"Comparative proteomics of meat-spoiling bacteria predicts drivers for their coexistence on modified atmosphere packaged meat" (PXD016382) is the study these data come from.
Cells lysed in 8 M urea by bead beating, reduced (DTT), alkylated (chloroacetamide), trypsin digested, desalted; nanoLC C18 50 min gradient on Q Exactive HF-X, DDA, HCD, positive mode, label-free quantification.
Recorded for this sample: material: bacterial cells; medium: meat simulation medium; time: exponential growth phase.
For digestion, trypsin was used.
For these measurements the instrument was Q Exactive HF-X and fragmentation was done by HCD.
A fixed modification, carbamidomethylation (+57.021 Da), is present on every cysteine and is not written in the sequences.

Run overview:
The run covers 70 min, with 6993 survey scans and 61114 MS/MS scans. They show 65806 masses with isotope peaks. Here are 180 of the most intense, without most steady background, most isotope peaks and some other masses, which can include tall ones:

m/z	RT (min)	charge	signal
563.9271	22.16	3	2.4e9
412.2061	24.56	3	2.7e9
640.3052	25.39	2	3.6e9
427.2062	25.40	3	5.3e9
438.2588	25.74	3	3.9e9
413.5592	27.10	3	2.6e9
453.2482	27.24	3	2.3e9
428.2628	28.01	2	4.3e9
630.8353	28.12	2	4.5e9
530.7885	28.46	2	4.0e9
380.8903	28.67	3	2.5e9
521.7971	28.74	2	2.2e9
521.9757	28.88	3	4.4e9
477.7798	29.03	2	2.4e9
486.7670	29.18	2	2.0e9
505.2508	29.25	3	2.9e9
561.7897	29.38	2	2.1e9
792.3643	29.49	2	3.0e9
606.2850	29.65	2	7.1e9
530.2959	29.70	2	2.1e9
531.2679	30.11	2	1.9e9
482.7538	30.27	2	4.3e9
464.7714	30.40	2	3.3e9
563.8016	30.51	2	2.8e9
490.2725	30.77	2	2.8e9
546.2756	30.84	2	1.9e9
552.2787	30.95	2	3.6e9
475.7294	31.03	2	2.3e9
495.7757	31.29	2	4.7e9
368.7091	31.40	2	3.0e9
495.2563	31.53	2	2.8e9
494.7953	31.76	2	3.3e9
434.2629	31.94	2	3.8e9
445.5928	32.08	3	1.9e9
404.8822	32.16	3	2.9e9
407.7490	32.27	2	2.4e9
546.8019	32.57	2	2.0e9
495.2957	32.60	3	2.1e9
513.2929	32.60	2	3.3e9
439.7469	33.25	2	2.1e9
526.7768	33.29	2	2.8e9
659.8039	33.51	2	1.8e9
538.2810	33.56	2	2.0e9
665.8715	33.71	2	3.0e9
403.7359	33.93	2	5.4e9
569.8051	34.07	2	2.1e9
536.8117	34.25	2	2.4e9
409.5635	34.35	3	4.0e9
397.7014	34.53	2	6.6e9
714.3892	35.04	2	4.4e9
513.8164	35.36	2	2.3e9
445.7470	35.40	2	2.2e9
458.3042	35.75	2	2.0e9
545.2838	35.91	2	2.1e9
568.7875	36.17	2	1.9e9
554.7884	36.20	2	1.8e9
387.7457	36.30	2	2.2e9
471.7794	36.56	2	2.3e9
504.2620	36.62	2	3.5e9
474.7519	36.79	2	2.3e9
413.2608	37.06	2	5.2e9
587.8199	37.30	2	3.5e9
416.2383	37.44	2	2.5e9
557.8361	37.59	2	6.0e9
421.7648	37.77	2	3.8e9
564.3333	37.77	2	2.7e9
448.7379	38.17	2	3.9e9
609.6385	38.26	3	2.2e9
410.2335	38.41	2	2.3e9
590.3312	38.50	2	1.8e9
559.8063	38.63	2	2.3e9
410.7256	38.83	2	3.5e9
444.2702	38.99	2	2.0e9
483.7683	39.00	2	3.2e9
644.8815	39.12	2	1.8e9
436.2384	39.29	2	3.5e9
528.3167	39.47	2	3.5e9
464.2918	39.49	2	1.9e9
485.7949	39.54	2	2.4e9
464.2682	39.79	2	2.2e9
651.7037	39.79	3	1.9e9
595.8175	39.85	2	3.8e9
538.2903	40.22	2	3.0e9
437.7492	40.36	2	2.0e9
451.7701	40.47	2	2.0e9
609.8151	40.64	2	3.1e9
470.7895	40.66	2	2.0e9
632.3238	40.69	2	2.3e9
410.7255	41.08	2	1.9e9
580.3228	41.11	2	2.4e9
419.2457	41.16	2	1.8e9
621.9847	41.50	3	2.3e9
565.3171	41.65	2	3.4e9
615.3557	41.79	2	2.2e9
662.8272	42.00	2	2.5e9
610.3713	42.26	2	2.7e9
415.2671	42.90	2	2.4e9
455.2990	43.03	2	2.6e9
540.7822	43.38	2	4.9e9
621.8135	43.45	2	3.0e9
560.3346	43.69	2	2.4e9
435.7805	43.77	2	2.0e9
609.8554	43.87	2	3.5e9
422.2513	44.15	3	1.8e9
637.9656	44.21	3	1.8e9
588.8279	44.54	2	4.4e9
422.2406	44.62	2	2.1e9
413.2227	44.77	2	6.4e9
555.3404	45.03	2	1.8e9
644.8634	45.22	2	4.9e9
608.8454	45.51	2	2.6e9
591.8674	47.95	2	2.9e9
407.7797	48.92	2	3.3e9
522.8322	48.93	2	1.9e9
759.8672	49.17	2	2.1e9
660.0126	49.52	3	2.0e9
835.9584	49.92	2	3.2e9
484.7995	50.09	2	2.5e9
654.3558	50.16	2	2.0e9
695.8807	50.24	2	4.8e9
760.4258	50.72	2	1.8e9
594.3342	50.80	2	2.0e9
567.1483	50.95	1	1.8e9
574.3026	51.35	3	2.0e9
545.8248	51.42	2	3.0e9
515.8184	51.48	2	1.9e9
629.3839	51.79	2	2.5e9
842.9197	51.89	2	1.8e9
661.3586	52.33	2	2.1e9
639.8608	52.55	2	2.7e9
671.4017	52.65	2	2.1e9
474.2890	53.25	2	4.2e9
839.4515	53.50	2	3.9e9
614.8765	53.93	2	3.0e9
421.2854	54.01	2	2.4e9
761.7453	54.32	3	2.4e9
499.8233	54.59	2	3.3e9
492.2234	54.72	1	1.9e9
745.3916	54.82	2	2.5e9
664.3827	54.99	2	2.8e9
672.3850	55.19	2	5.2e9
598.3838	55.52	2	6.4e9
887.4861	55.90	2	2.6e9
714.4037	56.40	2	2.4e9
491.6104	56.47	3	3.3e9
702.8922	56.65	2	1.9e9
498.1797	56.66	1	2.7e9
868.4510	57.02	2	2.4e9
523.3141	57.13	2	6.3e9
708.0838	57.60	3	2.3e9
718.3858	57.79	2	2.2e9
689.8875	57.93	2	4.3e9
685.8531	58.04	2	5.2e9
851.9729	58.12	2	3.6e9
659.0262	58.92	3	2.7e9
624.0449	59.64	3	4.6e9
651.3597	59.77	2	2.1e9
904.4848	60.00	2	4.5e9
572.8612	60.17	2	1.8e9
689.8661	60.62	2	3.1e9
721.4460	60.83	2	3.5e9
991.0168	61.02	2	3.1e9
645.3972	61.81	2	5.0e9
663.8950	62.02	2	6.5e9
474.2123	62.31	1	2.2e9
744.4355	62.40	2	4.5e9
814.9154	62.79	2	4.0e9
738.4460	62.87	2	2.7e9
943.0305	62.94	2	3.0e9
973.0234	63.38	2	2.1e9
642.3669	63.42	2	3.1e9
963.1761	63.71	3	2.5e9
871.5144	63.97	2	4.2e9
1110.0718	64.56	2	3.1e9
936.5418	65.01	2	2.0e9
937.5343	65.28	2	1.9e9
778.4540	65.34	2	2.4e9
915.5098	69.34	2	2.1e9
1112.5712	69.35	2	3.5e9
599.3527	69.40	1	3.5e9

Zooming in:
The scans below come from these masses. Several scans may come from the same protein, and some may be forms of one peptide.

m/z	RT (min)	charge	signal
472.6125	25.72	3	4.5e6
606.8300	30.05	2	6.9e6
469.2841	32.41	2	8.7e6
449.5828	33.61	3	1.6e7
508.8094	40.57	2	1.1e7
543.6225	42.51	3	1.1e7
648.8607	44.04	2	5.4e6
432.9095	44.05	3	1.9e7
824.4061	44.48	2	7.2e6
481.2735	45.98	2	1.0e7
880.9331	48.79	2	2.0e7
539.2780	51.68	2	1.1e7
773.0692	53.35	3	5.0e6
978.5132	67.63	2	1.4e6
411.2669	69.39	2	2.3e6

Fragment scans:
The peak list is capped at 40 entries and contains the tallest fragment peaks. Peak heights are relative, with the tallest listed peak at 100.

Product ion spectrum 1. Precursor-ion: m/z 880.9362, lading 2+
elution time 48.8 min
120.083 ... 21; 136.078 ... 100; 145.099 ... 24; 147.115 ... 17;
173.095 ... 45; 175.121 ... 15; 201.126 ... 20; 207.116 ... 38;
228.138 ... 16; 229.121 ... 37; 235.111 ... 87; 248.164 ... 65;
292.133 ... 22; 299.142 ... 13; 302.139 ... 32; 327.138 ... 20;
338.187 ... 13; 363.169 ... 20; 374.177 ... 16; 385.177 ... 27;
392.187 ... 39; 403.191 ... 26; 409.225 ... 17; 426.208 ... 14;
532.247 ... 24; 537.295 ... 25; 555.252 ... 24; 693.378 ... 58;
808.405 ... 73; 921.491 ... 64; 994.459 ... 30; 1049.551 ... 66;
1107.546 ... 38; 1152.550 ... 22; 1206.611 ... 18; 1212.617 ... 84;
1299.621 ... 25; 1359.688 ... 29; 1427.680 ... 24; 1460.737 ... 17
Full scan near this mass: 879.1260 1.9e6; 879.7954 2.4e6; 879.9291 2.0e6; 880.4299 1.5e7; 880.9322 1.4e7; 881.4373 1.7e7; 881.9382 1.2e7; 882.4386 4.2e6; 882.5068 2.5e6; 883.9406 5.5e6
Peptide: EVYYVIDPASDAYQK
Chance of being right: 0.90
Competing matches: none in contention
Fragment matches: 147.115 (y1), 994.459 (y9), 1107.546 (y10), 1206.611 (y11), 229.121 (b2), 392.187 (b3), 555.252 (b4), 374.177 (b3-H2O), 201.126 (a2), 363.169 (internal-AYQ), 426.208 (internal-VYY), 136.078 (immonium Y)

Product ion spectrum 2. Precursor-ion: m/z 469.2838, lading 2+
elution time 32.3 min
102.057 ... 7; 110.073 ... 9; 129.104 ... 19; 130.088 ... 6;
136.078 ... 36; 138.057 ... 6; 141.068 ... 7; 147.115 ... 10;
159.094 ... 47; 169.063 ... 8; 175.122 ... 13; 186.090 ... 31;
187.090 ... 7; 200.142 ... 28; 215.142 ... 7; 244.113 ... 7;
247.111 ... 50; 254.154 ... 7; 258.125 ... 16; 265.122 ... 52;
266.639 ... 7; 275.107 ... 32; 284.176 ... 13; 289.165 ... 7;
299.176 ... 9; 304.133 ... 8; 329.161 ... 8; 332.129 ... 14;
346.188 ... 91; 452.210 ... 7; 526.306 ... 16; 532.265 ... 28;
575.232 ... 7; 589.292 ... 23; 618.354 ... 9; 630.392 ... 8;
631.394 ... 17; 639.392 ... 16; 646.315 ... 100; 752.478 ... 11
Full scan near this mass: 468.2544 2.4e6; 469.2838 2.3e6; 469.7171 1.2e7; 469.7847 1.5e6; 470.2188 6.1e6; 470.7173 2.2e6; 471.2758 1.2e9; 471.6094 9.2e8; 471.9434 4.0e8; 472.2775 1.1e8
Peptide: ANLLIEHK
Chance of being right: 0.99
Competing matches: none in contention
Fragment matches: 147.115 (y1), 284.176 (y2), 526.306 (y4), 639.392 (y5), 752.478 (y6), 186.090 (b2), 299.176 (b3), 129.104 (y1-H2O), 130.088 (y1-NH3), 169.063 (b2-NH3), 102.057 (immonium E), 110.073 (immonium H)

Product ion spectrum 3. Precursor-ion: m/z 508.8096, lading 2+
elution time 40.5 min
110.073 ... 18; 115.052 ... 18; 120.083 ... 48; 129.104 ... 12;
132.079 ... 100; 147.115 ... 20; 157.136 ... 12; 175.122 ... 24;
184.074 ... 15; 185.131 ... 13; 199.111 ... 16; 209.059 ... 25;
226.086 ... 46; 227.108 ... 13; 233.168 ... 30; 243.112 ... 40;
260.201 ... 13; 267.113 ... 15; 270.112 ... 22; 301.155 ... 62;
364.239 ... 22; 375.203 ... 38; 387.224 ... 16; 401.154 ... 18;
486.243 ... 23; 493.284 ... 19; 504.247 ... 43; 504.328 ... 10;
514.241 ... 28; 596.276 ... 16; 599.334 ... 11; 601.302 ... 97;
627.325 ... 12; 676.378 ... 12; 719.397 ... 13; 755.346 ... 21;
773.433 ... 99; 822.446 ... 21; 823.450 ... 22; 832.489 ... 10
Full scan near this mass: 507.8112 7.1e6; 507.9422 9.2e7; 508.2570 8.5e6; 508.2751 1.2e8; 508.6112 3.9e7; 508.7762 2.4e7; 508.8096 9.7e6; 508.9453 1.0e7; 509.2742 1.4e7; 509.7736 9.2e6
Peptide: IAISGEIVSK
Chance of being right: 0.40
Competing matches: something unlisted, 0.60
Fragment matches: 147.115 (y1), 719.397 (y7), 832.489 (y8), 185.131 (b2), 157.136 (a2)

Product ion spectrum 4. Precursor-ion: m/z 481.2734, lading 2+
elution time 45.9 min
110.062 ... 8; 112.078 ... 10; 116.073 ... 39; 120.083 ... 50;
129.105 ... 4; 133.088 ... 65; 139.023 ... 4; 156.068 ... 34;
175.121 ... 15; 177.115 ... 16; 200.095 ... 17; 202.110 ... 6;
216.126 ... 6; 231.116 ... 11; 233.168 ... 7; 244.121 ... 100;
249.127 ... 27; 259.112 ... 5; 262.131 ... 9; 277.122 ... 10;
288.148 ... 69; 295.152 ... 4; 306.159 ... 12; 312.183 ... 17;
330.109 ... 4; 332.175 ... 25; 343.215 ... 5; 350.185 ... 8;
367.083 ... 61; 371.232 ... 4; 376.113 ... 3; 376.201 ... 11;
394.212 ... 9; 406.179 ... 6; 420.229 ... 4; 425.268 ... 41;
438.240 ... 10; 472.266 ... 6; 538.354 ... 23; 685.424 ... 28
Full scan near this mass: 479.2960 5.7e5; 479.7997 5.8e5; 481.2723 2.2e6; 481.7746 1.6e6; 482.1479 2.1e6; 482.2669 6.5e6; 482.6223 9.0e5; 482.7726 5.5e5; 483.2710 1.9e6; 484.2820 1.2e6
Peptide: EFFILHR
Chance of being right: 0.99
Competing matches: none in contention
Fragment matches: 175.121 (y1), 312.183 (y2), 425.268 (y3), 538.354 (y4), 685.424 (y5), 343.215 (y5(2+)), 277.122 (b2), 394.212 (b6(2+)), 295.152 (y2-NH3), 259.112 (b2-H2O), 406.179 (b3-H2O), 249.127 (a2), 472.266 (precursor-H2O(2+)), 120.083 (immonium F)

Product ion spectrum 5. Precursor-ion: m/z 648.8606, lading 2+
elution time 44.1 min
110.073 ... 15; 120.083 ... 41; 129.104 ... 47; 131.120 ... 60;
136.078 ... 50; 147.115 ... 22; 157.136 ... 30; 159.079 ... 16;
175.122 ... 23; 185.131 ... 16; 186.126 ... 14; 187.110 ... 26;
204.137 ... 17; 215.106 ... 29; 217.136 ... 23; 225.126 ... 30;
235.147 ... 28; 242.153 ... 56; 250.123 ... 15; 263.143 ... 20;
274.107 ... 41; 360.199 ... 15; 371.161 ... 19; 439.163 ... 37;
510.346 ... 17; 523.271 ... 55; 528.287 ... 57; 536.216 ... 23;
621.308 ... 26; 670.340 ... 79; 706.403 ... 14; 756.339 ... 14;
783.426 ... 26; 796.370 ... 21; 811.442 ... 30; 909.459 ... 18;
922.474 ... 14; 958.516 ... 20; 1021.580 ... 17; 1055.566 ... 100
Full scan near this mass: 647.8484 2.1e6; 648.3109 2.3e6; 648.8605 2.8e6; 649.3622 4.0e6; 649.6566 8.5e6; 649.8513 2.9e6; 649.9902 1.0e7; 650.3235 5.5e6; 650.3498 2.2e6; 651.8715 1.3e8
Peptide: LQPFGEDHLLK
Chance of being right: 0.99
Competing matches: none in contention
Fragment matches: 147.115 (y1), 510.346 (y4), 811.442 (y7), 958.516 (y8), 1055.566 (y9), 528.287 (y9(2+)), 242.153 (b2), 129.104 (y1-H2O), 225.126 (b2-NH3), 439.163 (internal-GEDH), 110.073 (immonium H), 120.083 (immonium F)
Probably co-isolated: TGDIGKYEGDQLFYQGR, charge 3, m/z 649.66; its peaks: 159.079 (b2), 175.122 (y1), 274.107 (b3), 523.271 (y4), 670.340 (y5), 783.426 (y6)

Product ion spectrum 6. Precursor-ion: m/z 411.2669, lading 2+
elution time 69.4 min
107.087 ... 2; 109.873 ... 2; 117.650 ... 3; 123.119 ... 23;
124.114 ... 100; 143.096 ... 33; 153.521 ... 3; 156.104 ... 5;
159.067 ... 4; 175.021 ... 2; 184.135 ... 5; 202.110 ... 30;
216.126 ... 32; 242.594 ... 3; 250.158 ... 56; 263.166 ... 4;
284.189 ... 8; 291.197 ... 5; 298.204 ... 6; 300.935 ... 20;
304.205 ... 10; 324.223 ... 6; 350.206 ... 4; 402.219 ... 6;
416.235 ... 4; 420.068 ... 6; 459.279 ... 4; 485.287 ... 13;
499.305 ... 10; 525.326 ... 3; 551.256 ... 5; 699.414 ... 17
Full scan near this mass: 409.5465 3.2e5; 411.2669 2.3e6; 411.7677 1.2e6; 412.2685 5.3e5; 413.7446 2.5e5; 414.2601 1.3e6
Peptide: no confident match

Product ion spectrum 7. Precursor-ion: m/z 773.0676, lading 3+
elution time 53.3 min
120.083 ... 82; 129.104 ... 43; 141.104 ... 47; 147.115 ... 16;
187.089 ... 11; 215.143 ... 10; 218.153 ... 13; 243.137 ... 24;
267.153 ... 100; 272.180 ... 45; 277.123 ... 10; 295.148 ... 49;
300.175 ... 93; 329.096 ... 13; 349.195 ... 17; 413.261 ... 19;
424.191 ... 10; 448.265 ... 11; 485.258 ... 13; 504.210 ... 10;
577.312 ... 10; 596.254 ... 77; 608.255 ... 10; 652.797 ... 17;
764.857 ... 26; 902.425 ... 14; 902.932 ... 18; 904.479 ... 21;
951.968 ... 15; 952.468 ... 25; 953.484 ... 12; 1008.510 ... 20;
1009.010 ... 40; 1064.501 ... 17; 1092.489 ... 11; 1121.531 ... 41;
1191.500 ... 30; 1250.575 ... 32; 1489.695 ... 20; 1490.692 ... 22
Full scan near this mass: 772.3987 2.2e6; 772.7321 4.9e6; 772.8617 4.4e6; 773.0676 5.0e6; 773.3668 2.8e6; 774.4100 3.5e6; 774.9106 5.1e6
Peptide: IWIVGEKPTQASSNGFDFYR picked at isotope +2
Chance of being right: 0.90
Competing matches: none in contention
Fragment matches: 485.258 (y3), 1092.489 (y9), 1489.695 (y13), 902.425 (y16(2+)), 951.968 (y17(2+)), 1008.510 (y18(2+)), 300.175 (b2), 413.261 (b3), 272.180 (a2), 120.083 (immonium F), 902.932 (y16(2+) isotope), 952.468 (y17(2+) isotope), 1009.010 (y18(2+) isotope), 1490.692 (y13 isotope)

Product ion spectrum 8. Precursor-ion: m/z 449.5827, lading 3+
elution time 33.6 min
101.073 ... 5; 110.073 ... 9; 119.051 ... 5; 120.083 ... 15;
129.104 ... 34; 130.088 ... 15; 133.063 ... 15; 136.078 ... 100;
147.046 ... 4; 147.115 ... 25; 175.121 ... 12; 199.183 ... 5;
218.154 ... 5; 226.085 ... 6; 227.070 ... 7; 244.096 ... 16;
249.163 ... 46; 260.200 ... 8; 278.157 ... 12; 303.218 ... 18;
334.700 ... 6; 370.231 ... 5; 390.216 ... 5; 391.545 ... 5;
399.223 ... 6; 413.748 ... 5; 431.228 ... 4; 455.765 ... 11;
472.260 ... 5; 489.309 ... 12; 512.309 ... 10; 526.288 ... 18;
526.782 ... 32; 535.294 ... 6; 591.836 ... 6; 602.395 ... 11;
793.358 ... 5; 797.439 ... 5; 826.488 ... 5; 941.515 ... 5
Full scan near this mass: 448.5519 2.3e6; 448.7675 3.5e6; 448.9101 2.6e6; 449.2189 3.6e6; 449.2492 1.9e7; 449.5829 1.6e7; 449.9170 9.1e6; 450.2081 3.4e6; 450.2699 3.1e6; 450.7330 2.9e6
Peptide: YIQDSHITQIK picked at isotope +1
Chance of being right: 0.99
Competing matches: none in contention
Fragment matches: 147.115 (y1), 260.200 (y2), 489.309 (y4), 602.395 (y5), 370.231 (y6(2+)), 826.488 (y7), 413.748 (y7(2+)), 941.515 (y8), 535.294 (y9(2+)), 591.836 (y10(2+)), 129.104 (y1-H2O), 130.088 (y1-NH3), 526.288 (y9-H2O(2+)), 526.782 (y9-NH3(2+)), 249.163 (a2), 244.096 (internal-QD), 101.073 (immonium Q), 110.073 (immonium H), 136.078 (immonium Y)

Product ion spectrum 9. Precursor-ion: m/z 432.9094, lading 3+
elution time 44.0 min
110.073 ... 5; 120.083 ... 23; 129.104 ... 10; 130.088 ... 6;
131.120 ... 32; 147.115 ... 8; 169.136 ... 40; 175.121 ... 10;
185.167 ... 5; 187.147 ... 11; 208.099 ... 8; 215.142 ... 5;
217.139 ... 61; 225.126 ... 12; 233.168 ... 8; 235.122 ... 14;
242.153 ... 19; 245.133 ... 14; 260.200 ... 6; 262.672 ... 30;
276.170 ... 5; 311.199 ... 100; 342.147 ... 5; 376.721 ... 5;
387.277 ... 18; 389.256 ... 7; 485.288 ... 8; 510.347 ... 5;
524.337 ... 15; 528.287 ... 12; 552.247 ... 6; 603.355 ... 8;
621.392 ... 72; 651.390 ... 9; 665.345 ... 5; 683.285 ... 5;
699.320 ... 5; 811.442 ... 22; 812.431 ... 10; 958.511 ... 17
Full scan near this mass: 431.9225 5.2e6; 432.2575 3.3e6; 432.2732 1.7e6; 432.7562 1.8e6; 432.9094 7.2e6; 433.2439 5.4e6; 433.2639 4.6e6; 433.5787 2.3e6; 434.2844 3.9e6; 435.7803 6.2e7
The same neutral mass as scan 5, in a different charge state and at about the same time. The peaks in common include scan 5's b2, y1, y4, y7, y8 and y9(2+).
Peptide: LQPFGEDHLLK
Chance of being right: 0.99
Competing matches: none in contention
Fragment matches: 147.115 (y1), 260.200 (y2), 187.147 (y3(2+)), 510.347 (y4), 811.442 (y7), 958.511 (y8), 528.287 (y9(2+)), 242.153 (b2), 129.104 (y1-H2O), 130.088 (y1-NH3), 225.126 (b2-NH3), 683.285 (internal-PFGEDH), 110.073 (immonium H), 120.083 (immonium F)

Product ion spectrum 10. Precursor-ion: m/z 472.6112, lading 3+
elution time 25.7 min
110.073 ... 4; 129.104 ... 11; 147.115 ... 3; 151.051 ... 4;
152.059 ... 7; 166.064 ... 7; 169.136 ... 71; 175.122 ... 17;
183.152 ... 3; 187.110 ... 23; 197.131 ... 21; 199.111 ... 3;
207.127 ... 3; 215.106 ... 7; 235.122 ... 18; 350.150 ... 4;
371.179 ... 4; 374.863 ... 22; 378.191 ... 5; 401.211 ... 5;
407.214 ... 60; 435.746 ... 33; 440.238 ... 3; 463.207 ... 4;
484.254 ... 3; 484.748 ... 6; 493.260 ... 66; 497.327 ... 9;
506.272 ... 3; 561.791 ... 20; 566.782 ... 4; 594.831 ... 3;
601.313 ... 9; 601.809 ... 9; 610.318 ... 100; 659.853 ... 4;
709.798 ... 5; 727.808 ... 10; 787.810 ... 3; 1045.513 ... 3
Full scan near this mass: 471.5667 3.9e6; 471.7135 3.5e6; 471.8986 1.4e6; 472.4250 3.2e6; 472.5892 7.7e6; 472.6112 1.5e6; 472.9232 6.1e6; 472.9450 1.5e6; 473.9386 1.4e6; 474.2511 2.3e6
Peptide: not identified

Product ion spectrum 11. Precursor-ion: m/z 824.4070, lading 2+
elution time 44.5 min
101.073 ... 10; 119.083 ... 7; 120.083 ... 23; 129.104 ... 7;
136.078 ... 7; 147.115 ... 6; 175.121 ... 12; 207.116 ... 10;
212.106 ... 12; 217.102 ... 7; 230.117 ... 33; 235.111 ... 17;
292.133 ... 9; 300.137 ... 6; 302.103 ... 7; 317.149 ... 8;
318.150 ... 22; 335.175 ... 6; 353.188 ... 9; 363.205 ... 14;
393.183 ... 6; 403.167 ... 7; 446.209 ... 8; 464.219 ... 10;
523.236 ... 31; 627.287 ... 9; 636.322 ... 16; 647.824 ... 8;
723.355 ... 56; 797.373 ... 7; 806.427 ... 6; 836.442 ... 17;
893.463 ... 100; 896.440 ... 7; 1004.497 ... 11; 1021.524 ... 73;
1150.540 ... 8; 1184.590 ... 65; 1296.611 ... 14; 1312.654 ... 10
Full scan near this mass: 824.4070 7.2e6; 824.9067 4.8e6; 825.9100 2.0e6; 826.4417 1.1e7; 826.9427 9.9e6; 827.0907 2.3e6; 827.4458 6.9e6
Peptide: FSTQYQGLSICSTR
Chance of being right: 0.99
Competing matches: none in contention
Fragment matches: 175.121 (y1), 363.205 (y3), 523.236 (y4), 636.322 (y5), 723.355 (y6), 836.442 (y7), 893.463 (y8), 1021.524 (y9), 1184.590 (y10), 1312.654 (y11), 235.111 (b2), 464.219 (b4), 627.287 (b5), 1004.497 (y9-NH3), 647.824 (y11-H2O(2+)), 217.102 (b2-H2O), 318.150 (b3-H2O), 446.209 (b4-H2O), 207.116 (a2), 212.106 (internal-TQ-H2O), 230.117 (internal-TQ), 292.133 (internal-QY), 317.149 (internal-STQ), 393.183 (internal-TQY), 101.073 (immonium Q), 120.083 (immonium F), 136.078 (immonium Y)

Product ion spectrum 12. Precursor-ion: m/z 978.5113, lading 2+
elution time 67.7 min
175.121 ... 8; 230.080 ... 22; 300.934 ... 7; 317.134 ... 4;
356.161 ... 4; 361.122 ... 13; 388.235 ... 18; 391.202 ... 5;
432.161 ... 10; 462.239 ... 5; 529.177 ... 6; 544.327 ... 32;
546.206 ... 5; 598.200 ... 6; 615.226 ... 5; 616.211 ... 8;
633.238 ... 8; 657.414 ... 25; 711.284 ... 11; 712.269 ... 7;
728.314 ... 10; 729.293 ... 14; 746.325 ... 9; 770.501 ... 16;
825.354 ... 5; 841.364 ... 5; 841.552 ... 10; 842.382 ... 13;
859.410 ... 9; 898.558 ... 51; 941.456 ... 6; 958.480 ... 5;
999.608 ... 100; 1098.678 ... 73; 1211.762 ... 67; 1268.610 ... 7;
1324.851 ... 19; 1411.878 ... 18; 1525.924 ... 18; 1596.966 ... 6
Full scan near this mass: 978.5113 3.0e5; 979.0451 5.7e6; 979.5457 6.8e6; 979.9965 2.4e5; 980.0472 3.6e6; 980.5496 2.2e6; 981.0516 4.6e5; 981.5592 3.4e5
Peptide: NYLALIASTDMQEFLAR
Chance of being right: 0.90
Competing matches: none in contention
Fragment matches: 175.121 (y1), 1268.610 (y11), 391.202 (b3), 462.239 (b4)

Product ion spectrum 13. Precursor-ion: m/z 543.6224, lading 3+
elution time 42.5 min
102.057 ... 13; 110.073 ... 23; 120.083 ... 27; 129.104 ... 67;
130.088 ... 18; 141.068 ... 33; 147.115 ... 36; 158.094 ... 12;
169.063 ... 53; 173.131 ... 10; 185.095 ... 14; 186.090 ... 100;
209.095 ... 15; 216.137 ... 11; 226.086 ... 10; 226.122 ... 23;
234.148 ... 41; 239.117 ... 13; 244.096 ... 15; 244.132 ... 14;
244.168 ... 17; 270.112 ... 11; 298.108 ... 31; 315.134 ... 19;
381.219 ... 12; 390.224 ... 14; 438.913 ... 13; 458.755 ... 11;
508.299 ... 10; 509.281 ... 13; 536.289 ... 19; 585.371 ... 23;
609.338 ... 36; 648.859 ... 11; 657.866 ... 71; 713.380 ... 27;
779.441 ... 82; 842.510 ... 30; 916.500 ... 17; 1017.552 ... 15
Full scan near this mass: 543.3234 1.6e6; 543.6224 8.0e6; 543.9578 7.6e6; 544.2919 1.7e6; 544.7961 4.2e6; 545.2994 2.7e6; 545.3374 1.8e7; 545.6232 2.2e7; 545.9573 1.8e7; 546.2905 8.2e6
Peptide: ANEPSLTHPTFSISK
Chance of being right: 0.99
Competing matches: none in contention
Fragment matches: 147.115 (y1), 234.148 (y2), 779.441 (y7), 390.224 (y7(2+)), 916.500 (y8), 458.755 (y8(2+)), 1017.552 (y9), 509.281 (y9(2+)), 609.338 (y11(2+)), 657.866 (y12(2+)), 438.913 (y12(3+)), 186.090 (b2), 315.134 (b3), 129.104 (y1-H2O), 130.088 (y1-NH3), 216.137 (y2-H2O), 381.219 (y7-H2O(2+)), 648.859 (y12-H2O(2+)), 713.380 (y13-H2O(2+)), 169.063 (b2-NH3), 298.108 (b3-NH3), 158.094 (a2), 185.095 (internal-PS), 226.086 (internal-NE-H2O), 239.117 (internal-TH), 244.096 (internal-NE), 536.289 (internal-PSLTH), 102.057 (immonium E), 110.073 (immonium H), 120.083 (immonium F)

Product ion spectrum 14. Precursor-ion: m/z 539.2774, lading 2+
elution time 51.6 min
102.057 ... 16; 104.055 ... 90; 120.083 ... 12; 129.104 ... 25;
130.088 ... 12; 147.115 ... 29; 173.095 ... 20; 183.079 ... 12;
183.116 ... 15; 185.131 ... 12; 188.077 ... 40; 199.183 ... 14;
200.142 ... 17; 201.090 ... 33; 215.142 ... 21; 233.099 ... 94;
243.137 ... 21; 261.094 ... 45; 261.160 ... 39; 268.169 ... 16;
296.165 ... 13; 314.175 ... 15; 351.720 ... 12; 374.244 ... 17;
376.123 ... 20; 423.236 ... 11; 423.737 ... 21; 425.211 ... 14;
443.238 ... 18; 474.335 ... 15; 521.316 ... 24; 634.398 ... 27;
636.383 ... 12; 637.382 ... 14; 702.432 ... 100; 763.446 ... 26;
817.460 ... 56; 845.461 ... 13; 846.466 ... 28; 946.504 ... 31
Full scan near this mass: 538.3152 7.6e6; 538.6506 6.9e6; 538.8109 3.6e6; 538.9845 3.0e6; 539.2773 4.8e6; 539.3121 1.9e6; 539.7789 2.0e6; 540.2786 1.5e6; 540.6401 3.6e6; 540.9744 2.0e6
Peptide: MEDPMTLIK
Chance of being right: 0.99
Competing matches: none in contention
Fragment matches: 147.115 (y1), 474.335 (y4), 702.432 (y6), 351.720 (y6(2+)), 817.460 (y7), 946.504 (y8), 261.094 (b2), 376.123 (b3), 129.104 (y1-H2O), 130.088 (y1-NH3), 233.099 (a2), 215.142 (internal-TL), 443.238 (internal-PMTL), 102.057 (immonium E), 104.055 (immonium M)
Probably co-isolated: EAIELFINK, charge 2, m/z 538.81; its peaks: 201.090 (b2), 261.160 (y2), 314.175 (b3), 374.244 (y3), 521.316 (y4), 634.398 (y5), 763.446 (y6)

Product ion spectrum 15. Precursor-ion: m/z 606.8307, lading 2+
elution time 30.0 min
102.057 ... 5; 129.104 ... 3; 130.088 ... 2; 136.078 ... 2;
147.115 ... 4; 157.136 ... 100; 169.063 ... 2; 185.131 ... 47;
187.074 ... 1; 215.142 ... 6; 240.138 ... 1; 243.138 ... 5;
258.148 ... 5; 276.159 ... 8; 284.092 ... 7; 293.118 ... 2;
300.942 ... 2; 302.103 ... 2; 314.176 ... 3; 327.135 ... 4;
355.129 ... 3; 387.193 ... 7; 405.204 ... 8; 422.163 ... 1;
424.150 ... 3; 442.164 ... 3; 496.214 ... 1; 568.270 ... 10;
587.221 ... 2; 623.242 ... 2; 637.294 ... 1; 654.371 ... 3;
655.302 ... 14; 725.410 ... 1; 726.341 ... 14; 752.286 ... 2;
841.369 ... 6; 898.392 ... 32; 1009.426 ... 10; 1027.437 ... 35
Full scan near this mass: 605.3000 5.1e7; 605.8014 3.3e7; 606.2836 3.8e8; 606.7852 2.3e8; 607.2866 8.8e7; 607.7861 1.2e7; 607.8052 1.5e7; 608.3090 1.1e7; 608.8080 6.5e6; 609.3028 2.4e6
Peptide: unidentified

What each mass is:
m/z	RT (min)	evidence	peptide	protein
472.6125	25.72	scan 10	unknown	-
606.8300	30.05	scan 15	unknown	-
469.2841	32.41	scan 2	ANLLIEHK	CDP-glycerol glycerophosphotransferase family protein (A0AAW8RE13)
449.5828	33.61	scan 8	YIQDSHITQIK picked at isotope +1	CDP-glycerol glycerophosphotransferase family protein (A0AAW8RE13)
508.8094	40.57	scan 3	IAISGEIVSK (only a guess)	CDP-glycerol glycerophosphotransferase family protein (A0AAW8RE13), if the peptide is right
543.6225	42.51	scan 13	ANEPSLTHPTFSISK	CDP-glycerol glycerophosphotransferase family protein (A0AAW8RE13)
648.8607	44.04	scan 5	LQPFGEDHLLK	CDP-glycerol glycerophosphotransferase family protein (A0AAW8RE13)
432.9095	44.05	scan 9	LQPFGEDHLLK	CDP-glycerol glycerophosphotransferase family protein (A0AAW8RE13)
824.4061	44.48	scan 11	FSTQYQGLSICSTR	CDP-glycerol glycerophosphotransferase family protein (A0AAW8RE13)
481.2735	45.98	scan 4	EFFILHR	CDP-glycerol glycerophosphotransferase family protein (A0AAW8RE13)
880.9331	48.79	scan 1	EVYYVIDPASDAYQK	CDP-glycerol glycerophosphotransferase family protein (A0AAW8RE13)
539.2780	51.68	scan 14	MEDPMTLIK	a variant or close relative of CDP-glycerol glycerophosphotransferase family protein (A0AAW8RE13)
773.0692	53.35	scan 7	IWIVGEKPTQASSNGFDFYR picked at isotope +2	CDP-glycerol glycerophosphotransferase family protein (A0AAW8RE13)
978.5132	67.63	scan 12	NYLALIASTDMQEFLAR	CDP-glycerol glycerophosphotransferase family protein (A0AAW8RE13)
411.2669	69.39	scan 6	unknown	-

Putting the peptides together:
- Scans 1, 2, 4, 5, 7, 8, 9, 11, 12, 13 and 14: 10 peptides of CDP-glycerol glycerophosphotransferase family protein (MX635_10080, A0AAW8RE13) or of its close relatives. Scan 3 may belong here too.